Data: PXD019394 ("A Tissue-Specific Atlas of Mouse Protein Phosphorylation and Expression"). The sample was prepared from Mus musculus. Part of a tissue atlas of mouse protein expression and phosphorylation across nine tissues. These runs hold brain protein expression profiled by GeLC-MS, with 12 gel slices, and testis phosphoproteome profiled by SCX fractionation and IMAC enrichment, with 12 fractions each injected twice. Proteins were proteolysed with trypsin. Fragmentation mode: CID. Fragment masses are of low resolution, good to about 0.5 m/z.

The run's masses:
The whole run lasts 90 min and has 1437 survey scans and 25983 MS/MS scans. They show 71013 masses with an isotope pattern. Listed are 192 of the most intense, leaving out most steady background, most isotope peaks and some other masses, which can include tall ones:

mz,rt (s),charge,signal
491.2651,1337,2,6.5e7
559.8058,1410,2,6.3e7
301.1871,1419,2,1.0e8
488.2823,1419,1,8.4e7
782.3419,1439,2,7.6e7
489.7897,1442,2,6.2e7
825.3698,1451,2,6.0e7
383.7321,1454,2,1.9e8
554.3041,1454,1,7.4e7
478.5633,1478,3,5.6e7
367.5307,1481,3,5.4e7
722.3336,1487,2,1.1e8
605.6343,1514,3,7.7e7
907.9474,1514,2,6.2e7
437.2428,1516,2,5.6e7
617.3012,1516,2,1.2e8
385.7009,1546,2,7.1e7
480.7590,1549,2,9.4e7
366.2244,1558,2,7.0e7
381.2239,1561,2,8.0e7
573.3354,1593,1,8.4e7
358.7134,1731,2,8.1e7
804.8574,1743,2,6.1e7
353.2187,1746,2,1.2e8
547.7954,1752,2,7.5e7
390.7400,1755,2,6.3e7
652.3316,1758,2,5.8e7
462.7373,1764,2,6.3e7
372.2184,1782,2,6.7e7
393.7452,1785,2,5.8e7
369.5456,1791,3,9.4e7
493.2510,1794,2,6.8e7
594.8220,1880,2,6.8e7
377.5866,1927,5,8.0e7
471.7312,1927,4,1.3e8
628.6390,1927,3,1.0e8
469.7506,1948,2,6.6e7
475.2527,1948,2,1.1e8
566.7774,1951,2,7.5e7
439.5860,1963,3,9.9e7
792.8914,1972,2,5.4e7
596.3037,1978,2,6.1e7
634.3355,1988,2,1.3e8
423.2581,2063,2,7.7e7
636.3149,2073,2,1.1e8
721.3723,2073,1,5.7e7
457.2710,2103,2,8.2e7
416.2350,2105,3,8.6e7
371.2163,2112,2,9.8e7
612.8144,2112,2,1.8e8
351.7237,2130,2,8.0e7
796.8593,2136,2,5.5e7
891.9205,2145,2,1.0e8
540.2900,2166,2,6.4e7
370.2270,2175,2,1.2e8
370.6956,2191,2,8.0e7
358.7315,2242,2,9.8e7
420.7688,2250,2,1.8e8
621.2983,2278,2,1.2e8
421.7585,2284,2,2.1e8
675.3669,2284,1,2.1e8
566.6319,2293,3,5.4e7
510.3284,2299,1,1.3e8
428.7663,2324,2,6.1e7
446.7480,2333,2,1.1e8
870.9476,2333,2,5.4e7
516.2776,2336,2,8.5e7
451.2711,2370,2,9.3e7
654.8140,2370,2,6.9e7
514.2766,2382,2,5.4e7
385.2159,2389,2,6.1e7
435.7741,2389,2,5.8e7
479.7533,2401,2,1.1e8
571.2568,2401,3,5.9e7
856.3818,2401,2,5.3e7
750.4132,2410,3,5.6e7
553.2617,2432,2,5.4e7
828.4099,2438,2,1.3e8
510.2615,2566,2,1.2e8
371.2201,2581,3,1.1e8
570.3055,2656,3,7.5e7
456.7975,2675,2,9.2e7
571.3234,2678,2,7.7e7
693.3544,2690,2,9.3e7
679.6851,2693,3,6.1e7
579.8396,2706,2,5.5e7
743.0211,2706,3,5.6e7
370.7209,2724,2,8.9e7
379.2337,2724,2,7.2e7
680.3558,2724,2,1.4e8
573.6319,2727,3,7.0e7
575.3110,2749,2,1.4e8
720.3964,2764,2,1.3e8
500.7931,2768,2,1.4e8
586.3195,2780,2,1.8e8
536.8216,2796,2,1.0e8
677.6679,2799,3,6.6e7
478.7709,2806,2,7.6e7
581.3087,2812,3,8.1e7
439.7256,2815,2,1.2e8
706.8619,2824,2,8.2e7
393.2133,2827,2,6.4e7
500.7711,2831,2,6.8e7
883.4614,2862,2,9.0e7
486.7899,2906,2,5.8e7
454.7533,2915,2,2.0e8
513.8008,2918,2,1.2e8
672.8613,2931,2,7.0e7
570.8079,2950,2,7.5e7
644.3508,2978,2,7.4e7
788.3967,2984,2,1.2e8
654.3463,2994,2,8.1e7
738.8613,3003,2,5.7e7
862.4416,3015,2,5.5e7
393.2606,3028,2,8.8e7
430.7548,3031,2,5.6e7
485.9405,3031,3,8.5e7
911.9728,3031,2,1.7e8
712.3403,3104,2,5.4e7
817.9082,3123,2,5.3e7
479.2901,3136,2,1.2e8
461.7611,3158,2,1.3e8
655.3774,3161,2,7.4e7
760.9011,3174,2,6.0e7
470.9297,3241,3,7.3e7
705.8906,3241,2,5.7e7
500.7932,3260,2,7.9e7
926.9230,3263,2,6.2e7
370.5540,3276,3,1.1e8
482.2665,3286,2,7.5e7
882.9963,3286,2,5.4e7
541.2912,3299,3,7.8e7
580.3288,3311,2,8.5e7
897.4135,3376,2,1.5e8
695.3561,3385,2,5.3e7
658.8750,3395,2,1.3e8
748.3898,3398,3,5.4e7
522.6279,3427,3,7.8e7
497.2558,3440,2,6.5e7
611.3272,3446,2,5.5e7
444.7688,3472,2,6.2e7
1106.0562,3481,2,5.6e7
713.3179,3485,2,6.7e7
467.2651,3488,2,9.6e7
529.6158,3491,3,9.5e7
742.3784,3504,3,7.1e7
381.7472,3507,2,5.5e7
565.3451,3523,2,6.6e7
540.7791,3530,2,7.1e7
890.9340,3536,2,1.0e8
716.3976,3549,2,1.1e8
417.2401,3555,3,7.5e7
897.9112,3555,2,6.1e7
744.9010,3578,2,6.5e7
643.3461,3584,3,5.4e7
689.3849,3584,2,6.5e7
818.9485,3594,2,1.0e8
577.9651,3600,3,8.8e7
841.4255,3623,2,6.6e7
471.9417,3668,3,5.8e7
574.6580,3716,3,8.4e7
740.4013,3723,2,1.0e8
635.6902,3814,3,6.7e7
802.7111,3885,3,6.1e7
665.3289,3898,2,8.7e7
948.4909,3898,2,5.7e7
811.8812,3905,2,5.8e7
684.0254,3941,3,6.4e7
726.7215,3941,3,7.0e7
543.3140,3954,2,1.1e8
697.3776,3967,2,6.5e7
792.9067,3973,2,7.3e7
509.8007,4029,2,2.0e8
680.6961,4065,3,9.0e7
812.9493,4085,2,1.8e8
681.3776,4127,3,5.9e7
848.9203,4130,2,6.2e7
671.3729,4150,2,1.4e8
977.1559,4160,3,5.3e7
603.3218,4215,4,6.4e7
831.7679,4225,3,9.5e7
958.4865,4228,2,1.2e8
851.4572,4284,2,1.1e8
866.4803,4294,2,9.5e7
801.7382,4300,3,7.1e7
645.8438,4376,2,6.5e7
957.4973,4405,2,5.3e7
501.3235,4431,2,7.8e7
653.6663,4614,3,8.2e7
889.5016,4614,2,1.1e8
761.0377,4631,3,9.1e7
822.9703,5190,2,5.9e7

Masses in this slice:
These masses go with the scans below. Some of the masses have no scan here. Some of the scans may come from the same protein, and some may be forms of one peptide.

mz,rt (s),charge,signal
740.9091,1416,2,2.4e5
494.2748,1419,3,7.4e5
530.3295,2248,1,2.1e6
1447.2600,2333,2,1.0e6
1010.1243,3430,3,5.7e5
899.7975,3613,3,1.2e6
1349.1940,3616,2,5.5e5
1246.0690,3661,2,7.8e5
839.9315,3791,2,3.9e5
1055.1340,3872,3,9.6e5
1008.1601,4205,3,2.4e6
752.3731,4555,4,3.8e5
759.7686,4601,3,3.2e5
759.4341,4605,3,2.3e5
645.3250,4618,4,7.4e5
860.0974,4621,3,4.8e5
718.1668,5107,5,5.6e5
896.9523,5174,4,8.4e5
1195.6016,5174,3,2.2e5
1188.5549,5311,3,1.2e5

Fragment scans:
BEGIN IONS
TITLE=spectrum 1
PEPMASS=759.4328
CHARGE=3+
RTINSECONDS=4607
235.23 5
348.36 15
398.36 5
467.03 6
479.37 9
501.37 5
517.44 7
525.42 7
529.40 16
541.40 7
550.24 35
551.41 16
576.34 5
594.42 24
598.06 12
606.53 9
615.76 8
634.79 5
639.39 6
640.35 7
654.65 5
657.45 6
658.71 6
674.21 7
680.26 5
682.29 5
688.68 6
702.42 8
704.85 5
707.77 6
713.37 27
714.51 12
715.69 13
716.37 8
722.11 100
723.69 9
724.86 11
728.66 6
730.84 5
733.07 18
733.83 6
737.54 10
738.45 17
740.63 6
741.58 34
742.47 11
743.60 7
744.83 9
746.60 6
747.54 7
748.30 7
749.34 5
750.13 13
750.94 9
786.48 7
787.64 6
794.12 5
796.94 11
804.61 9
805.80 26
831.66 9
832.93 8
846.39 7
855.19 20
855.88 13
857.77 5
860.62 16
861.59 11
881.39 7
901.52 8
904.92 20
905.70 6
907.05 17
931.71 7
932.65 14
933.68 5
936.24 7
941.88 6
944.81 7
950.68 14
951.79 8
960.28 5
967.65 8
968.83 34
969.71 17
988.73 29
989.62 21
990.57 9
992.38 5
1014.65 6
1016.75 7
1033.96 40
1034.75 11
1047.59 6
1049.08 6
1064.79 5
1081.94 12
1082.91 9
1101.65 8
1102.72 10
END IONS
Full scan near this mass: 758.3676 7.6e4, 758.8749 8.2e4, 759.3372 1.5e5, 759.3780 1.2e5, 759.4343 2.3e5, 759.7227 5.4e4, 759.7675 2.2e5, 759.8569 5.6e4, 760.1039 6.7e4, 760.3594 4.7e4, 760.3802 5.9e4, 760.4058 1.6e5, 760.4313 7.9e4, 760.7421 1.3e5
Proposed peptides: {"LPEEVVQSSILLHSNLASLVK": "very high"}
Annotated peaks:
y(20)+++	722.11
y(19)++	1033.96
b(5)-H2O+	550.24
y(18)++ or y(9)+	968.83
y(14)++	741.58
y(15)++	805.80
y(17)++	904.92
y(16)++	855.19
b(17)-H2O++	907.05
b(5)-H2O+ M+1	551.41
b(18)-H2O++ or y(9)-H2O+	950.68
y(11)++	598.06
b(13)++	723.69
y(8)+	831.66
y(10)++	541.40
y(5)+	517.44

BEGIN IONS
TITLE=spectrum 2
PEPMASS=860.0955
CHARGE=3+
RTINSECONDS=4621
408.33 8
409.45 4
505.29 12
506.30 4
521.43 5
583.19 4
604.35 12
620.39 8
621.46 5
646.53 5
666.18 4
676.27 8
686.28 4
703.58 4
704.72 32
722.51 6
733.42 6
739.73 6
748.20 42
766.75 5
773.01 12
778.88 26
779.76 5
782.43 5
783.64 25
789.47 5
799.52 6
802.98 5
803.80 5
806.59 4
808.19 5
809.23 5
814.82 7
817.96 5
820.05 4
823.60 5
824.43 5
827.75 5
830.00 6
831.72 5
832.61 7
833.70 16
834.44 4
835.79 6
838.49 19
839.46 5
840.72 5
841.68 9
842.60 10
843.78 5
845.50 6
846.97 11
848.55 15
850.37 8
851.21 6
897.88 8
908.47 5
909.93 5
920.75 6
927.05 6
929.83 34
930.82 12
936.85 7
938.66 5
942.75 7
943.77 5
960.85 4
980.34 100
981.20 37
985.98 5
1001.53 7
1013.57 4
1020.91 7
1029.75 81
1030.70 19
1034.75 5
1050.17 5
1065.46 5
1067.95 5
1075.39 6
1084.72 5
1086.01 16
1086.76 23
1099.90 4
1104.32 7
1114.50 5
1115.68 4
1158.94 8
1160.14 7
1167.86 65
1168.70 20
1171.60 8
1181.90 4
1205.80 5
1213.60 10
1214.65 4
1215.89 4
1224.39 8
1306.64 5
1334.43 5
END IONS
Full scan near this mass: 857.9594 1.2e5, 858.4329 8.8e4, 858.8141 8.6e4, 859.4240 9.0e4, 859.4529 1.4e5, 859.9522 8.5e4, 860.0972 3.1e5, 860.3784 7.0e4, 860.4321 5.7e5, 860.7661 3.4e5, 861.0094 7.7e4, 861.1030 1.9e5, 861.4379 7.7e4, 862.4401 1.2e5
Proposed peptides: {"MIYLVTEYASGGEIFDHLVAHGR": "very high"}
Annotated peaks:
y(18)++	980.34
y(19)++	1029.75
y(21)++	1167.86
y(14)++	748.20
y(17)++	929.83
y(13)++	704.72
y(21)+++	778.88
y(15)++	783.64
y(20)++	1086.01
y(12)++	676.27
b(3)+	408.33
b(10)+	1171.60
b(7)+	850.37
b(5)+	620.39
y(7)+	789.47
b(8)+	1013.57

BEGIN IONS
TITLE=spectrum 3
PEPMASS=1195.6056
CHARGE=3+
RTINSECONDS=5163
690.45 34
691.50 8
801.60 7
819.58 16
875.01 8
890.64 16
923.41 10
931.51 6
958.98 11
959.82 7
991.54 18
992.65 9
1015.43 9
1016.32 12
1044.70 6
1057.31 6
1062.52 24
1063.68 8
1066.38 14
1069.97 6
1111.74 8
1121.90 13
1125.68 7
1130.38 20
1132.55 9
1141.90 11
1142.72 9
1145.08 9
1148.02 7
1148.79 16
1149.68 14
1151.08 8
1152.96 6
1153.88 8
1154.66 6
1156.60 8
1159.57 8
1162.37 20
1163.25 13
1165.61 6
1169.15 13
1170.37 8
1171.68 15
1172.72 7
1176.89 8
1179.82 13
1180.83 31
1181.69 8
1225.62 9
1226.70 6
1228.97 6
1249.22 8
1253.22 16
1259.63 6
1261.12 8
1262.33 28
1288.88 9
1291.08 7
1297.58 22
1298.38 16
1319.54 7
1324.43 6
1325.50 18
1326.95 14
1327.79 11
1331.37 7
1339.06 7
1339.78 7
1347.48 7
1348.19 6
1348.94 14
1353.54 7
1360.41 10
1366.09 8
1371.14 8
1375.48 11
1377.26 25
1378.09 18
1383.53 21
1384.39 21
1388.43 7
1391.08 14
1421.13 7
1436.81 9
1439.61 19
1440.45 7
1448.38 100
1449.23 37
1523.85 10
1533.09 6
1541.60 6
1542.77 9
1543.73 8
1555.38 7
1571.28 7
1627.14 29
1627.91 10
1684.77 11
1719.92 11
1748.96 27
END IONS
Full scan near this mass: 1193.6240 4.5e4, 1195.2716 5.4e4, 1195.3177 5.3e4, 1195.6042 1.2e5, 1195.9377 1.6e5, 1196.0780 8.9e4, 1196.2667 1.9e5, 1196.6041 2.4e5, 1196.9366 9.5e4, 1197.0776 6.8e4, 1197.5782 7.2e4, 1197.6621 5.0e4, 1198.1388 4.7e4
Proposed peptides: {"VKVENHYDFQ(+0.98)DIASVVALTQTYATAEPFIDAK": "very low", "VKVEN(+0.98)HYDFQDIASVVALTQTYATAEPFIDAK": "very low"}
Localization is not certain.
Annotated peaks under the best match:
b(26)++	1448.38
y(6)+	690.45
b(21)++	1180.83
b(29)++	1627.14
b(22)++	1262.33
y(10)+	1062.52
b(20)++	1130.38
y(9)+	991.54
y(8)+	890.64
b(22)-H2O++	1253.22
y(7)+	819.58
b(21)-H2O++	1171.68
y(12)+	1326.95
b(19)++	1066.38
b(31)++	1719.92
b(30)++	1684.77
b(17)++	958.98
y(12)+ M+1	1327.79
b(9)+	1132.55
b(13)-H2O+	1542.77
y(13)-H2O+	1436.81
b(23)-H2O++	1288.88
y(11)+	1225.62
y(9)+ M+1	992.65
y(6)+ M+1	691.50
y(10)+ M+1	1063.68
y(7)-H2O+	801.60
y(10)-H2O+	1044.70
b(24)++	1348.19
y(11)+ M+1	1226.70

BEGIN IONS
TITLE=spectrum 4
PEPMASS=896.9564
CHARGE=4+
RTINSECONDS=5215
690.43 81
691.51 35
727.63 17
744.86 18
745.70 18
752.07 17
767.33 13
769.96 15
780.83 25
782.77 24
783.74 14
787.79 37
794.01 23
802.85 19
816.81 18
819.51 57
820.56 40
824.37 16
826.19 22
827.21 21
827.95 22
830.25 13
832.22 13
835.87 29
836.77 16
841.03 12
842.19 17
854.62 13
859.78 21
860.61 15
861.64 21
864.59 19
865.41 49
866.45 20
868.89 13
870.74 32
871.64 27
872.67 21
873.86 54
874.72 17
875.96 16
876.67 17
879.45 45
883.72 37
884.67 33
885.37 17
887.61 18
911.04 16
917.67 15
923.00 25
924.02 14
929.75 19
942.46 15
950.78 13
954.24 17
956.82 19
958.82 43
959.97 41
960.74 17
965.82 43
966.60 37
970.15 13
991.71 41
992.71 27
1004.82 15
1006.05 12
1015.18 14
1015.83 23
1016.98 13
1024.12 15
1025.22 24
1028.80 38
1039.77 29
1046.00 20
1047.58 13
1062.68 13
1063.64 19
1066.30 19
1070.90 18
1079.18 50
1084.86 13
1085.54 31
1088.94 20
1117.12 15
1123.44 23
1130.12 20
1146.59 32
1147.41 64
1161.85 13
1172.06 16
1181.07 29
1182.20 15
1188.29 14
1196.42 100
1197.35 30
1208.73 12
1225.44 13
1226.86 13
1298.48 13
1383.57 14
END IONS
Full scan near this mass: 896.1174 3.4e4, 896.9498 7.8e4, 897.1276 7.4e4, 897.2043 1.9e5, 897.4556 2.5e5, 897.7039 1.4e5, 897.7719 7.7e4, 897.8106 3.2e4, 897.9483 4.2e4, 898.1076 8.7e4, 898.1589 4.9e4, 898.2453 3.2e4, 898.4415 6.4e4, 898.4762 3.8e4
Proposed peptides: {"VKVENHYDFQDIASVVALTQTYATAEPFIDAK picked at isotope +1": "very low", "VKVEN(+0.98)HYDFQDIASVVALTQTYATAEPFIDAK": "very low", "VKVENHYDFQ(+0.98)DIASVVALTQTYATAEPFIDAK": "very low"}
Annotated peaks under the best match:
y(6)+	690.43
y(7)+	819.51
b(15)++	873.86
b(23)+++	865.41
b(17)++	958.82
b(26)+++	965.82
y(9)+	991.71
y(6)+ M+1	691.51
y(16)++	870.74
y(9)+ M+1	992.71
b(18)++	1015.18
b(25)++	1383.57
y(23)++	1226.86
y(10)+	1062.68

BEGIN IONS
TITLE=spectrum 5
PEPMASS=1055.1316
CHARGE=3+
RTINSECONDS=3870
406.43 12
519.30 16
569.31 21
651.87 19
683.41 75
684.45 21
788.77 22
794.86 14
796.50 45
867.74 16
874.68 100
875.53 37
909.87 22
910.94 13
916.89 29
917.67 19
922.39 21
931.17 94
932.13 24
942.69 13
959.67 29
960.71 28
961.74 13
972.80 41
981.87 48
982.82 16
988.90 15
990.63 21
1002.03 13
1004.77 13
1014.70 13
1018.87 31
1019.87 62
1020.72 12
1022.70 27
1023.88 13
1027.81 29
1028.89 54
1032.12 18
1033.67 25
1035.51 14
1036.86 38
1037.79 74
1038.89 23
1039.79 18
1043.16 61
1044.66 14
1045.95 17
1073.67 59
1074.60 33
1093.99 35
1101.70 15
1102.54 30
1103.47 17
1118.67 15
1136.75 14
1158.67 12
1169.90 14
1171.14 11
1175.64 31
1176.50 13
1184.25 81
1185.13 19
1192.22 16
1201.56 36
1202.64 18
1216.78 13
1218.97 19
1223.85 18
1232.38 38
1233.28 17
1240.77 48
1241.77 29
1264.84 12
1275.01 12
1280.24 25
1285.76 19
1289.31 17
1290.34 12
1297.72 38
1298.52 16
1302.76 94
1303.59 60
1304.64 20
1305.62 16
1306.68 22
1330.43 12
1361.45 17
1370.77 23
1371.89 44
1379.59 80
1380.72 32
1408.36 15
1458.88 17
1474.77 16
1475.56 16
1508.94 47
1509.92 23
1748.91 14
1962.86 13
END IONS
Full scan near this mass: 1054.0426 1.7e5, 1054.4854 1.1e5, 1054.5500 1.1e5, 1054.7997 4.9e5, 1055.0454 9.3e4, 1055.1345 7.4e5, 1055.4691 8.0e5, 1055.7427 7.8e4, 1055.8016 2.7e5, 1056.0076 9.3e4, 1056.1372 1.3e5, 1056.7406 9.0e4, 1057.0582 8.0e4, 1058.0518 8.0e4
Proposed peptides: unassigned

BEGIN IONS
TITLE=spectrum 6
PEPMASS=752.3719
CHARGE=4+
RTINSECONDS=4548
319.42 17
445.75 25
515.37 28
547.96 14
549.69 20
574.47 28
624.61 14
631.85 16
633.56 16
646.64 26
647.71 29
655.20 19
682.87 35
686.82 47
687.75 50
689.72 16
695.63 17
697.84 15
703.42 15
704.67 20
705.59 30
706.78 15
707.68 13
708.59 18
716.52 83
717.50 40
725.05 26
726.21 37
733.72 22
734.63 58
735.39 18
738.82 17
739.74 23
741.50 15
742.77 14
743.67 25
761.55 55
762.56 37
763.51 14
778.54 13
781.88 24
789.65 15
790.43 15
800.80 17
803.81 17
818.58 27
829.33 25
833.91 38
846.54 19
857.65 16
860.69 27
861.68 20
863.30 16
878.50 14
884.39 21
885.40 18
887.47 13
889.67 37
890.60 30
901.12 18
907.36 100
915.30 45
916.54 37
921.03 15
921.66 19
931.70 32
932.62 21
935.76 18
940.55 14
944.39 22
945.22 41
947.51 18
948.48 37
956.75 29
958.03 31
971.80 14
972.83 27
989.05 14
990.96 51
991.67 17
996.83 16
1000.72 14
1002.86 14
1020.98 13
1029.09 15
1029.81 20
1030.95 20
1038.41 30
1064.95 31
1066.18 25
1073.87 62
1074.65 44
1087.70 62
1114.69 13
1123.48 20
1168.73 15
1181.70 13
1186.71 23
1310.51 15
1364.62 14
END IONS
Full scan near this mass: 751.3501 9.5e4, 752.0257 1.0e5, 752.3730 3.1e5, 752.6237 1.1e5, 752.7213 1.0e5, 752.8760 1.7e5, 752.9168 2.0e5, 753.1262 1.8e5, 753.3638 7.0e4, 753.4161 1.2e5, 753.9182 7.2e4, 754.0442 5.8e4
Proposed peptides: {"VEQ(+0.98)AEFSELNLVAHADGTYAVDMQVLR": "very low", "VEQAEFSELN(+0.98)LVAHADGTYAVDMQVLR": "very low"}
Localization is not certain.
Annotated peaks under the best match:
b(13)++	716.52
y(6)+	761.55
y(8)+	931.70
b(6)+	705.59
y(4)+	515.37
y(7)+	860.69
y(5)+	646.64
y(8)+ M+1	932.62
b(6)+ M+1	706.78

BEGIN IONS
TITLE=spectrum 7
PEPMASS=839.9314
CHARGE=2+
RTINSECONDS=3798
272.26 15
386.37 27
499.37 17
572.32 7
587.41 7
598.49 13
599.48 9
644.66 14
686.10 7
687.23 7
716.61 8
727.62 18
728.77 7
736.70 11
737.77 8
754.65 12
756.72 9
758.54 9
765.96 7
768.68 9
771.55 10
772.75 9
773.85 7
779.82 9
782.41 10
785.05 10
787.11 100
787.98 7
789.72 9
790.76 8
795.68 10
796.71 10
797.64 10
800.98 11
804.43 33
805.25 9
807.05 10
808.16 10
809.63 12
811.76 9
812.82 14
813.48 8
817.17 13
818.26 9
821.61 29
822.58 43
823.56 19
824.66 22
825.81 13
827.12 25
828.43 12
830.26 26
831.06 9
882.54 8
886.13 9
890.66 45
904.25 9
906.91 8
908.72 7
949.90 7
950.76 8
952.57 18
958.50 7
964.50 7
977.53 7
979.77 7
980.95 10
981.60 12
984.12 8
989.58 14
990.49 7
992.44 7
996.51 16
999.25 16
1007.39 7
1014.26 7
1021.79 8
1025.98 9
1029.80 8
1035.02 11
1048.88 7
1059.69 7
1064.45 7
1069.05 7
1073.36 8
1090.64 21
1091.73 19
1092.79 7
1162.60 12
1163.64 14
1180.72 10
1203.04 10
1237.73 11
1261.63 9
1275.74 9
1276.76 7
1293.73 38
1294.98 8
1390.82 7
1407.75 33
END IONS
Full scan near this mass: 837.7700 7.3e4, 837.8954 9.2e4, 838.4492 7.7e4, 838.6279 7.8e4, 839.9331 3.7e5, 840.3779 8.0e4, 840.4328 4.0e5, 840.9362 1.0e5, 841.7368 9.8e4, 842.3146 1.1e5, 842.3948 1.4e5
Proposed peptides: {"AQNQFTVYEVLNPR": "very high"}
Annotated peaks:
y(7)+	890.66
b(11)+	1293.73
y(13)++	804.43
b(12)+	1407.75
y(3)+	386.37
y(9)+	1090.64
y(6)+	727.62
b(8)+	952.57
y(4)+	499.37
y(2)+	272.26
y(8)+	989.58
b(10)-NH3+	1163.64
y(5)+	598.49
b(10)-H2O+	1162.60
y(10)+	1237.73
b(10)+	1180.72
b(7)-H2O+	771.55
b(11)-H2O+	1275.74
b(9)-NH3+	1064.45
y(8)+ M+1	990.49
b(12)-NH3+	1390.82
y(6)+ M+1	728.77
b(5)-NH3+	572.32

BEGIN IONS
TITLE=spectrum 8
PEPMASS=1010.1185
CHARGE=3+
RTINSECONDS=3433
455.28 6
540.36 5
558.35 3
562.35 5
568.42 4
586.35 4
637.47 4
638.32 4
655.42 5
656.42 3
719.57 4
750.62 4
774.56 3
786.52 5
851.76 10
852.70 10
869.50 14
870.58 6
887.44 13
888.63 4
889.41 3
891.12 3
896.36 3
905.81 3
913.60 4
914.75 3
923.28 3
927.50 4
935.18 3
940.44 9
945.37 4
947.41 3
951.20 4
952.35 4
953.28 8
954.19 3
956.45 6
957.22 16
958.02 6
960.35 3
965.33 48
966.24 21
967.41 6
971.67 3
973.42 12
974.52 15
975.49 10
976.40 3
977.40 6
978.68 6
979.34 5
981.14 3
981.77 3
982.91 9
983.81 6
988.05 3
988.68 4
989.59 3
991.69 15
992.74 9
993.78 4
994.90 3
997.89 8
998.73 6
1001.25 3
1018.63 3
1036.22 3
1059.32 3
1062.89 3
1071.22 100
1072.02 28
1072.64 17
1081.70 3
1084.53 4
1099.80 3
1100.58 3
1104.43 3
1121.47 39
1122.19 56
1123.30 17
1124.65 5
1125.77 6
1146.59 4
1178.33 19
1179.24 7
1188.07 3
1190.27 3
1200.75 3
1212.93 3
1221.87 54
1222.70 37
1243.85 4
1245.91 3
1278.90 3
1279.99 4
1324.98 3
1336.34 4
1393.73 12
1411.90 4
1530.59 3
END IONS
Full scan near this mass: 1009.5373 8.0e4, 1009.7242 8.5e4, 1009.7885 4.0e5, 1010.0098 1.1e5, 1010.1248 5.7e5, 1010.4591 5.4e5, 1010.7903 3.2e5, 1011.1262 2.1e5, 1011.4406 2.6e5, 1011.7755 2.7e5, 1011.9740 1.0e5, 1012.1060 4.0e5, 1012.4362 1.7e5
Proposed peptides: {"ELDDISLTPDPEPTHEDPNYLM(+15.99)AN(+0.98)ER": "high"}
Annotated peaks:
y(18)++	1071.22
y(19)++	1122.19
y(21)++	1221.87
y(16)++	965.33
b(8)-H2O+	869.50
b(8)+	887.44
y(24)++	1393.73
y(14)++ or y(22)+++	852.70
b(8)-H2O+ M+1	870.58
b(7)+	786.52
y(9)+	1124.65
b(8)+ M+1	888.63
b(5)+	586.35

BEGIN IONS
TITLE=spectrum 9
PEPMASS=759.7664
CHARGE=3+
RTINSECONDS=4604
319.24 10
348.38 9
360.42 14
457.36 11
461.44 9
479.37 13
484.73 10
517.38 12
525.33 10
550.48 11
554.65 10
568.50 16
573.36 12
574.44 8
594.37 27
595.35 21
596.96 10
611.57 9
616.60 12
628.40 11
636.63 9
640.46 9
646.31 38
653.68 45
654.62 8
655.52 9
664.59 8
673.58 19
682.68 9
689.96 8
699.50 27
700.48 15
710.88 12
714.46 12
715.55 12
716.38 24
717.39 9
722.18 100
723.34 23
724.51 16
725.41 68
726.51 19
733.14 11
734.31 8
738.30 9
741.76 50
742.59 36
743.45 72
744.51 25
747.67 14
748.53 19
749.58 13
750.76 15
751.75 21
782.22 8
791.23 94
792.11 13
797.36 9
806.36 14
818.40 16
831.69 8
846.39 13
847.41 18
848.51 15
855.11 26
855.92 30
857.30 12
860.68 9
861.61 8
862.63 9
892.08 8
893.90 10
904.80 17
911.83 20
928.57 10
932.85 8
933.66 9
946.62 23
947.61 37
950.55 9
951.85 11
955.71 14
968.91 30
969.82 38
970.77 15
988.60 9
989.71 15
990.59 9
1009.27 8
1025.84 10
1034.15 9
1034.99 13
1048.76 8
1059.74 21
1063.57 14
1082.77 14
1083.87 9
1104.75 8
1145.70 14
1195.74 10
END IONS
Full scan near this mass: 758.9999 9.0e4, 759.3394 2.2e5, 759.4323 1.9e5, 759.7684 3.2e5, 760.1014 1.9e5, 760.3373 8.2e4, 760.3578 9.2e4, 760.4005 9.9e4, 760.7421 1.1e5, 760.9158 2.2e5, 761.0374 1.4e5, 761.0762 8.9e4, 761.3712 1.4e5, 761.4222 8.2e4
Proposed peptides: {"LPEEVVQSSILLHSNLASLVK picked at isotope +1": "moderate", "LPEEVVQ(+0.98)SSILLHSNLASLVK": "very low"}
Annotated peaks under the best match:
y(20)+++	722.18
y(14)++	741.76
y(9)+	968.91
y(17)++	904.80
b(5)+	568.50
b(10)+	1082.77
b(10)+ M+1	1083.87
y(8)+	831.69

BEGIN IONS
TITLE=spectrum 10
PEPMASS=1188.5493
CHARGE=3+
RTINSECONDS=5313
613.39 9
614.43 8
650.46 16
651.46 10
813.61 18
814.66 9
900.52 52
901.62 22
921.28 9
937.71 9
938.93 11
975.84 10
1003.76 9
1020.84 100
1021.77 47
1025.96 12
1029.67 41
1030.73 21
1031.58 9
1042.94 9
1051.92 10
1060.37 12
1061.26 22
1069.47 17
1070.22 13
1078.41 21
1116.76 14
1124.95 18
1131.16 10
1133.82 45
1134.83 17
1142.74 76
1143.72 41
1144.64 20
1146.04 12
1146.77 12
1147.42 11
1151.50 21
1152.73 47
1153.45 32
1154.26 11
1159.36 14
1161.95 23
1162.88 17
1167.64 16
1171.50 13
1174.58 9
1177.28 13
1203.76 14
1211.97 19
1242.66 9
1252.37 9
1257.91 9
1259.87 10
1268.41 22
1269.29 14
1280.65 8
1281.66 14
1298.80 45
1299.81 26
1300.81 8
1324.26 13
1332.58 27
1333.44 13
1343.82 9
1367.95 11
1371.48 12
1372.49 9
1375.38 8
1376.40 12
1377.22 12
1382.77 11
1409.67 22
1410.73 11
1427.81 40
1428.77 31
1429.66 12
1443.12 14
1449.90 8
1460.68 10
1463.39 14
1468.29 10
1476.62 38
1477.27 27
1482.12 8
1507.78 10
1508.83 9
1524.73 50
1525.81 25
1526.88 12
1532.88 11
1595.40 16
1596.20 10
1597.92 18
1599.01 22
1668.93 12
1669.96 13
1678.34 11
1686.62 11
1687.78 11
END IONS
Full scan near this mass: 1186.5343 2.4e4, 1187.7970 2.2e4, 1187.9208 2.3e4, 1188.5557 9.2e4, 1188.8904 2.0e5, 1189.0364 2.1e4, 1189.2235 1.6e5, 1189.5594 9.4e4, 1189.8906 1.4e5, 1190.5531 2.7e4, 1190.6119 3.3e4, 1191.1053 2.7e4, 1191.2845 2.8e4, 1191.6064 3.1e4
Proposed peptides: {"ISHQFPLNNNDEDPNC(+57.02)AGIEGVLESYFQSLR": "very high"}
Annotated peaks:
y(18)++	1020.84
y(9)+ or y(20)++	1142.74
y(7)+	900.52
b(13)+	1524.73
y(11)+	1298.80
b(20)++	1133.82
y(8)+	1029.67
y(12)+	1427.81
y(26)++	1476.62
y(12)+ M+1	1428.77
y(11)+ M+1	1299.81
b(13)+ M+1	1525.81
b(12)+	1409.67
y(7)+ M+1	901.62
b(23)++	1268.41
y(14)+ M+1	1599.01
y(19)++	1078.41
y(8)+ M+1	1030.73
y(14)+	1597.92
y(6)+	813.61
b(28)++	1595.40
y(5)+	650.46
y(15)+ M+1	1669.96
y(15)+	1668.93
y(24)++	1371.48
b(25)++	1376.40
b(12)+ M+1	1410.73
b(5)+	613.39
y(6)+ M+1	814.66
b(8)+	937.71
b(11)+	1280.65

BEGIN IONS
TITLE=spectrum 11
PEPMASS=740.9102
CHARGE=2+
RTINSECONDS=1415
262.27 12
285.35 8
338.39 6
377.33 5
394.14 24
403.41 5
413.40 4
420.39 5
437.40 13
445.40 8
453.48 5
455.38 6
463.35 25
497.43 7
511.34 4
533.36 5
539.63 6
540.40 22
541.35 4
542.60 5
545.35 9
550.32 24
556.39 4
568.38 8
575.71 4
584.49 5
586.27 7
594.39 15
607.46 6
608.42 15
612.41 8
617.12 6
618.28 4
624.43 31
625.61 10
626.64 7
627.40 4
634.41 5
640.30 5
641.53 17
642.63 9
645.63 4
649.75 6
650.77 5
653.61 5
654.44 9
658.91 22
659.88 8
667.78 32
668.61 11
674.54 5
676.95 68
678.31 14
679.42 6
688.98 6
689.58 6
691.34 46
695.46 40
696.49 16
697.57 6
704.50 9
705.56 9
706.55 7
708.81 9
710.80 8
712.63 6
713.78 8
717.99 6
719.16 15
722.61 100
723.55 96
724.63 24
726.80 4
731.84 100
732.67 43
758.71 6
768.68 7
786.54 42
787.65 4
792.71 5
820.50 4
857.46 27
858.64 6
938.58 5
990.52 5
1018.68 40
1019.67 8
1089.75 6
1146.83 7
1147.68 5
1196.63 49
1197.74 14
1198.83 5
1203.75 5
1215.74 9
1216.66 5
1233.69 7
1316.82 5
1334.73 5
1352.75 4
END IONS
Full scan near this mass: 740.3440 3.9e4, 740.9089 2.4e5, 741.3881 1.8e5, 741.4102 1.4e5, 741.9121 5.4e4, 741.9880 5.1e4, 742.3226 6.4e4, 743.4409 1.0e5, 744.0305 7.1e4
Proposed peptides: {"KRPLEAPPEAGSTK": "very high"}
Annotated peaks:
precursor-H2O++	731.84
y(13)++	676.95
y(12)+	1196.63
y(8)+	786.54
b(9)+	1018.68
b(6)+	695.46
b(5)+	624.43
y(9)+	857.46
y(5)+	463.35
y(11)++	550.32
b(6)+ M+1	696.49
b(6)-NH3+	678.31
y(12)+ M+1	1197.74
b(5)+ M+1	625.61
b(12)-H2O+	1215.74
b(10)++	545.35
b(2)+	285.35
b(8)++ or y(5)-H2O+	445.40
b(9)+ M+1	1019.67
b(12)+	1233.69
b(10)+	1089.75
b(6)-NH3+ M+1	679.42
b(5)-NH3+	607.46
y(9)+ M+1	858.64
b(13)-H2O+	1316.82
y(13)+	1352.75
y(8)+ M+1	787.65

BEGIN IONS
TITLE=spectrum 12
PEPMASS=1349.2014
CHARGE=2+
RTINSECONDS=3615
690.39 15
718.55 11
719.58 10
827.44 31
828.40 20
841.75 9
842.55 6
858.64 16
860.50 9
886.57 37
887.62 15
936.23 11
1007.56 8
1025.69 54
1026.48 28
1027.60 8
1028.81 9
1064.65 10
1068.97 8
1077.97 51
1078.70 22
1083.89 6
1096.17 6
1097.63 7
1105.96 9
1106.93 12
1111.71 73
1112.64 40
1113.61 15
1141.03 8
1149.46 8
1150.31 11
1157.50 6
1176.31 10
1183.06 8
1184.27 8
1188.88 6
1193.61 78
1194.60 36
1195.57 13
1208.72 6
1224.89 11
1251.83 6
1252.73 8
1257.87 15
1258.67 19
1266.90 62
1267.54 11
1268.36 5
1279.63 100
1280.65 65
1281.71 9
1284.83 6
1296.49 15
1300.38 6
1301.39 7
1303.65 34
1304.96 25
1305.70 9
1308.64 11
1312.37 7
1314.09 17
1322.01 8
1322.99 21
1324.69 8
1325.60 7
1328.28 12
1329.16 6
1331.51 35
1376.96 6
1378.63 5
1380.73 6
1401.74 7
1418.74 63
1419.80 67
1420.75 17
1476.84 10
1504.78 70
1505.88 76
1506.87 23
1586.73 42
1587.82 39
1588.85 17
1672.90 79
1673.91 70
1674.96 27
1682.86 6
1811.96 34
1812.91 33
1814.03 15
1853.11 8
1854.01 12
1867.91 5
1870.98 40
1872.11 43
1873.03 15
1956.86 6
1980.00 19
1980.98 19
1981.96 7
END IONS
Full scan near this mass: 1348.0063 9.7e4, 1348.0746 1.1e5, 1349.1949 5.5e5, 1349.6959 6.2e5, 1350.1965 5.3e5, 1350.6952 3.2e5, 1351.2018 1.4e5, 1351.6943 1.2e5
Proposed peptides: {"RPPPAQAPAPQPAPQPAPTPSVGSSFF": "very high"}
Annotated peaks:
b(13)+	1279.63
b(17)+	1672.90
y(12)+	1193.61
b(15)+ M+1	1505.88
b(11)+	1111.71
b(17)+ M+1	1673.91
b(15)+	1504.78
y(14)+ M+1	1419.80
b(13)+ M+1	1280.65
y(14)+	1418.74
b(26)++	1266.90
y(10)+	1025.69
b(19)+ M+1	1872.11
y(16)+	1586.73
b(19)+	1870.98
b(11)+ M+1	1112.64
y(16)+ M+1	1587.82
b(9)+	886.57
y(12)+ M+1	1194.60
y(18)+	1811.96
y(18)+ M+1	1812.91
y(8)+	827.44
y(8)+ M+1	828.40
y(20)+	1980.00
y(20)+ M+1	1980.98
a(7)+	690.39
b(9)+ M+1	887.62
b(19)-NH3+	1854.01
b(7)+	718.55
b(19)++	936.23
a(15)+	1476.84
b(19)-H2O+	1853.11
y(10)-H2O+	1007.56
y(14)-NH3+	1401.74
b(14)+	1376.96
b(12)+	1208.72

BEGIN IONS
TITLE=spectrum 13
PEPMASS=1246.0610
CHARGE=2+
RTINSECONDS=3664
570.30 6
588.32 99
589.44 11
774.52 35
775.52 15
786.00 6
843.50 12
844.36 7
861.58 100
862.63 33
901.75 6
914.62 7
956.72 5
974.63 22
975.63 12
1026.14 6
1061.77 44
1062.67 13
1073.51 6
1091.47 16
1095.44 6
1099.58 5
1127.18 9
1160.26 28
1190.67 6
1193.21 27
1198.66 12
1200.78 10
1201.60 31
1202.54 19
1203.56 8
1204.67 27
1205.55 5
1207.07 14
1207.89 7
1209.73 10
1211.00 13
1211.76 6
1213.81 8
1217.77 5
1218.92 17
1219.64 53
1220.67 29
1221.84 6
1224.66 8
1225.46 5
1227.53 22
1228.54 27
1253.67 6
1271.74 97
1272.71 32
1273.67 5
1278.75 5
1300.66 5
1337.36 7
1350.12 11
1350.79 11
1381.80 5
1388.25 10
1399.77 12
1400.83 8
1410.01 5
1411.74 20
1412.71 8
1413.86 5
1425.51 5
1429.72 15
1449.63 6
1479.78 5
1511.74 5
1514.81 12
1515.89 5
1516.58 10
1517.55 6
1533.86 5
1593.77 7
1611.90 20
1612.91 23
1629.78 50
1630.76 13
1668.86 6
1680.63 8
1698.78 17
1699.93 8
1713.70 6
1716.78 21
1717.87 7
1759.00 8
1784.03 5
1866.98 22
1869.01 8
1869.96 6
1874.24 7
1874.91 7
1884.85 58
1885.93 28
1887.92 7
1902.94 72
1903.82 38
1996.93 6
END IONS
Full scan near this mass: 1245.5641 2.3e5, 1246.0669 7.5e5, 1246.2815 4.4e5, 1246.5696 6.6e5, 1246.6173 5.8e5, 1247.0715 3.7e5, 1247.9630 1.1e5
Proposed peptides: {"ATETAEEEDDQPLSLSWPTNTR picked at isotope +1": "high"}
Annotated peaks:
y(7)+	861.58
y(5)+	588.32
y(11)+	1271.74
b(17)+	1902.94
b(17)-H2O+	1884.85
b(11)+	1219.64
y(14)+ or b(15)+	1629.78
y(9)+	1061.77
b(17)+ M+1	1903.82
y(6)+	774.52
y(7)+ M+1	862.63
y(11)+ M+1	1272.71
b(11)-H2O+	1201.60
b(11)+ M+1	1220.67
y(14)-NH3+ or b(15)-NH3+	1612.91
y(8)+	974.63
b(16)+	1716.78
b(15)-H2O+ or y(14)-H2O+	1611.90
b(13)-H2O+	1411.74
b(16)-H2O+	1698.78
b(10)+	1091.47
y(6)+ M+1	775.52
b(13)+	1429.72
y(9)+ M+1	1062.67
y(13)+	1514.81
y(12)+	1399.77
b(8)-H2O+ or y(7)-H2O+	843.50
y(8)+ M+1	975.63
y(5)+ M+1	589.44
b(14)+	1516.58
y(15)+	1759.00
y(12)+ M+1	1400.83
y(16)+	1887.92
a(17)+	1874.91
b(16)+ M+1	1717.87
b(14)+ M+1	1517.55
b(10)-H2O+	1073.51
y(11)-H2O+	1253.67
y(5)-H2O+	570.30
y(12)-H2O+	1381.80
y(13)+ M+1	1515.89
y(8)-H2O+	956.72

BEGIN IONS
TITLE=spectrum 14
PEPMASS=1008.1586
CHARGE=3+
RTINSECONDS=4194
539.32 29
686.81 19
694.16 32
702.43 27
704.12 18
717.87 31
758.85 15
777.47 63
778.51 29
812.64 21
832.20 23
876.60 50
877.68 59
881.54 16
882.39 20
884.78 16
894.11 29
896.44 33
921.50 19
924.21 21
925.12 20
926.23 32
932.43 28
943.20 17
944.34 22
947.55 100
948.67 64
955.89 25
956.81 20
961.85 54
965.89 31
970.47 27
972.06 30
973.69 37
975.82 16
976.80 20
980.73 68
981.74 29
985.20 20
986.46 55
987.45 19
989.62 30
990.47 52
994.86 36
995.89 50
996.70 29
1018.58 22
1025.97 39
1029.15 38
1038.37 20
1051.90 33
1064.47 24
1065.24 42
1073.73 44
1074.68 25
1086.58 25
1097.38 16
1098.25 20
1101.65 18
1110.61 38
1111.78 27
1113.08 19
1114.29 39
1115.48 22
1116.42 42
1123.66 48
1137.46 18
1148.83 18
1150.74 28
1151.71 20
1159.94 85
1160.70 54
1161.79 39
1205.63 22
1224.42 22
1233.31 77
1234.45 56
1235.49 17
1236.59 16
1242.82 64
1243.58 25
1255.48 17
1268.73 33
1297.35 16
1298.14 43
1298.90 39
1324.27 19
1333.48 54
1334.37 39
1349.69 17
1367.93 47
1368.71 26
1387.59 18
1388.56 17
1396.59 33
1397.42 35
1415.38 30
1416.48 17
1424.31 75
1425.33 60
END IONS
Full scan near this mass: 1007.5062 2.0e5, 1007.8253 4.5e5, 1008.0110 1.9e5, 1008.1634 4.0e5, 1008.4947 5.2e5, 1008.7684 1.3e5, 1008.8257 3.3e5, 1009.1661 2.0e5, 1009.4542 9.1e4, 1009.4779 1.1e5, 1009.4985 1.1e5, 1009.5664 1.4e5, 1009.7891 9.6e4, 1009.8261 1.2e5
Proposed peptides: {"VEQAEFSELN(+0.98)LVAHADGTYAVDM(+15.99)QVLR": "moderate"}
Annotated peaks:
y(8)+	947.55
y(21)++	1159.94
y(8)+ M+1	948.67
y(6)+	777.47
y(7)+	876.60
y(18)++	995.89
b(21)++	1123.66
y(23)++	1298.14
y(20)++	1116.42
y(9)+	1110.61
y(11)+	1268.73
y(19)++	1051.90
b(5)-H2O+	539.32
y(6)+ M+1	778.51
y(25)+++	932.43
y(9)+ M+1	1111.78
y(15)++	832.20
y(16)++	881.54

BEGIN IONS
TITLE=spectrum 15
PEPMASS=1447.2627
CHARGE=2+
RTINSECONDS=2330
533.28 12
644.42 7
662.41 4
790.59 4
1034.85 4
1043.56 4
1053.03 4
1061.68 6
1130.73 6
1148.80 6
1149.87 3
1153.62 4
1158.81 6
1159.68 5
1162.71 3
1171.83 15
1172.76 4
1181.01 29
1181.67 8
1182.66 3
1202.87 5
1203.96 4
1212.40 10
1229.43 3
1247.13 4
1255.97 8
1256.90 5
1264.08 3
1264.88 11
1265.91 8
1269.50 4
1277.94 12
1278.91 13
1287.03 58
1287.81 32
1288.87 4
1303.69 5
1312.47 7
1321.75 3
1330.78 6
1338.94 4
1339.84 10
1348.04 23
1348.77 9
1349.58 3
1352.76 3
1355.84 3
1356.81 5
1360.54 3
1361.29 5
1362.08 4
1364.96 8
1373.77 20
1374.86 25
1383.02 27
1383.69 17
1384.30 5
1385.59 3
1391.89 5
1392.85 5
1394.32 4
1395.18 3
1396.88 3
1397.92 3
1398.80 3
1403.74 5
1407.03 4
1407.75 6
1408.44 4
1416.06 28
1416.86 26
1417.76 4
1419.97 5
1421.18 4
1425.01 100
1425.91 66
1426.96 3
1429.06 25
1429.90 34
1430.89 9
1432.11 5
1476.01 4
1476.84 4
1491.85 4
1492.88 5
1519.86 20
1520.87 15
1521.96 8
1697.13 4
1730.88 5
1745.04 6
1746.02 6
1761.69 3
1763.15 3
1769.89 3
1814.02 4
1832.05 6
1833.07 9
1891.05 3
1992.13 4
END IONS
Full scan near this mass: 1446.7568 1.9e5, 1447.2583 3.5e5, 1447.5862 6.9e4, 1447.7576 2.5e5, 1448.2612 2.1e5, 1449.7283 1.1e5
Proposed peptides: {"TPALSPQ(+0.98)RPLTTQQPQSGTLKEPDSSK": "low", "TPALSPQRPLTTQQPQSGTLKEPDSSK picked at isotope +1": "very low"}
The 1 Da shift has two readings: isotope or deamidation.
Annotated peaks under the best match:
b(24)++	1287.03
b(13)-H2O+	1374.86
y(13)+	1373.77
y(5)+	533.28
b(12)+	1264.88
b(17)+	1833.07
b(12)+ M+1	1265.91
y(6)-H2O+	644.42
b(16)+	1746.02
y(11)-H2O+	1130.73
y(17)+	1832.05
y(10)+	1061.68
y(13)-NH3+	1356.81
a(14)+	1492.88
y(16)+	1730.88
b(13)+	1392.85
y(6)+	662.41
y(7)+	790.59
y(10)-H2O+	1043.56
y(17)-H2O+	1814.02
y(13)-H2O+	1355.84
y(26)++	1396.88

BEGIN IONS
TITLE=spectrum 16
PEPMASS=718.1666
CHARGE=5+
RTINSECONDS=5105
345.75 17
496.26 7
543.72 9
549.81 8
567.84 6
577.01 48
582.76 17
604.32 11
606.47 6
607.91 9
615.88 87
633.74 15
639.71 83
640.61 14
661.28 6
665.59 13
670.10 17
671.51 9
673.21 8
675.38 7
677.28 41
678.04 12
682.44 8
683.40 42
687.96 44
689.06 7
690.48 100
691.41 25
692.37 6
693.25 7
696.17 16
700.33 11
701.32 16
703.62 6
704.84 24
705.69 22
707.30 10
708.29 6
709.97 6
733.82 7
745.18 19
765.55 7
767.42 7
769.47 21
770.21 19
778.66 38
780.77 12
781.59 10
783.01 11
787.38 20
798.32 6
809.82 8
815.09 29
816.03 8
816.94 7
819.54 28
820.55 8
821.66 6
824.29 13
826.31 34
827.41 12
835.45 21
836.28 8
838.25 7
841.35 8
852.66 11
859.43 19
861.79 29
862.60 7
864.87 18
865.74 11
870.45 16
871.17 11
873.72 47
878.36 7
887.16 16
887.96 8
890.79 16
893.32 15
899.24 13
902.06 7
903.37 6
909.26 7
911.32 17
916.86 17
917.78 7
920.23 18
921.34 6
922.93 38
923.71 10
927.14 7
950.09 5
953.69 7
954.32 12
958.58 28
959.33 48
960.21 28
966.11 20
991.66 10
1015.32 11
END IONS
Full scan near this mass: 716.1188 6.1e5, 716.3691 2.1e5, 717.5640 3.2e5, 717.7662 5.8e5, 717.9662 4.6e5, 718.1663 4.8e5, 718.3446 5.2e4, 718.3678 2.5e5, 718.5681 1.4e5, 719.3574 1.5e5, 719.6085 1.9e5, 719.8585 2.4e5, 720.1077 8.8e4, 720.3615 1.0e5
Proposed peptides: {"VKVENHYDFQDIASVVALTQTYATAEPFIDAK picked at isotope +3": "low", "VKVEN(+0.98)HYDFQDIASVVALTQTYATAEPFIDAK picked at isotope +2": "very low", "VKVENHYDFQDIASVVALTQ(+0.98)TYATAEPFIDAK picked at isotope +2": "very low"}
The 1 Da shift has two readings: isotope or deamidation.
Annotated peaks under the best match:
y(6)+	690.48
b(16)+++	615.88
b(17)+++	639.71
b(15)++	873.72
b(18)+++	677.28
b(16)++	922.93
y(14)++	778.66
y(7)+	819.54
b(17)++	958.58
y(6)+ M+1	691.41
y(17)++	920.23
b(7)+ or y(16)++	870.45
b(18)++	1015.32
y(9)+	991.66
b(6)+	707.30
y(7)+ M+1	820.55
b(6)+ M+1	708.29

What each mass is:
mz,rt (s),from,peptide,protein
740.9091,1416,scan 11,KRPLEAPPEAGSTK,Nova1
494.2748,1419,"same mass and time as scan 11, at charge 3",KRPLEAPPEAGSTK,Nova1
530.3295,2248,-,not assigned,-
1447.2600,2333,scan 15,TPALSPQ(+0.98)RPLTTQQPQSGTLKEPDSSK (uncertain),Syn2
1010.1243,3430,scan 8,ELDDISLTPDPEPTHEDPNYLM(+15.99)AN(+0.98)ER,Rufy3
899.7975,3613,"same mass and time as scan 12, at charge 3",RPPPAQAPAPQPAPQPAPTPSVGSSFF,Syn2
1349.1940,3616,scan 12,RPPPAQAPAPQPAPQPAPTPSVGSSFF,Syn2
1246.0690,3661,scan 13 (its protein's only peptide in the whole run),ATETAEEEDDQPLSLSWPTNTR picked at isotope +1,Slc24a2 (or a close relative) (rests on one peptide)
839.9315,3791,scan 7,AQNQFTVYEVLNPR,Cpne9
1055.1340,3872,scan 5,not assigned,-
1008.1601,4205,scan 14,VEQAEFSELN(+0.98)LVAHADGTYAVDM(+15.99)QVLR (uncertain),"Syn2, if the peptide is right"
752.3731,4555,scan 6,VEQ(+0.98)AEFSELNLVAHADGTYAVDMQVLR (only a guess),"Syn2, if the peptide is right"
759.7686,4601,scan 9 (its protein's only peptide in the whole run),LPEEVVQSSILLHSNLASLVK picked at isotope +1 (modification uncertain),Gnpat (rests on one peptide)
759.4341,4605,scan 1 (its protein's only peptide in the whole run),LPEEVVQSSILLHSNLASLVK,Gnpat (rests on one peptide)
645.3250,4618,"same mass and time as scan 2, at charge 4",MIYLVTEYASGGEIFDHLVAHGR,Sik3
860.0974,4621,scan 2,MIYLVTEYASGGEIFDHLVAHGR,Sik3
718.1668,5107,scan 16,VKVENHYDFQDIASVVALTQTYATAEPFIDAK picked at isotope +3 (uncertain),Syn2
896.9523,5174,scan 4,VKVENHYDFQDIASVVALTQTYATAEPFIDAK picked at isotope +1 (modification uncertain),Syn2
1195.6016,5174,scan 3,VKVENHYDFQ(+0.98)DIASVVALTQTYATAEPFIDAK (only a guess),"Syn2, if the peptide is right"
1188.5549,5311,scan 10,ISHQFPLNNNDEDPNC(+57.02)AGIEGVLESYFQSLR,Cpne9

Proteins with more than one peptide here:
- Scans 4, 12, 15 and 16: 3 peptides of Synapsin-2 (Syn2, Q64332). These scans cover residues 59-85, 281-312 and 422-448 of its 586 residues. Scans 3, 6 and 14 may belong here too.
- Scans 7 and 10: 2 peptides of Copine-9 (Cpne9, Q1RLL3). These scans cover residues 248-261 and 365-395 of its 553 residues.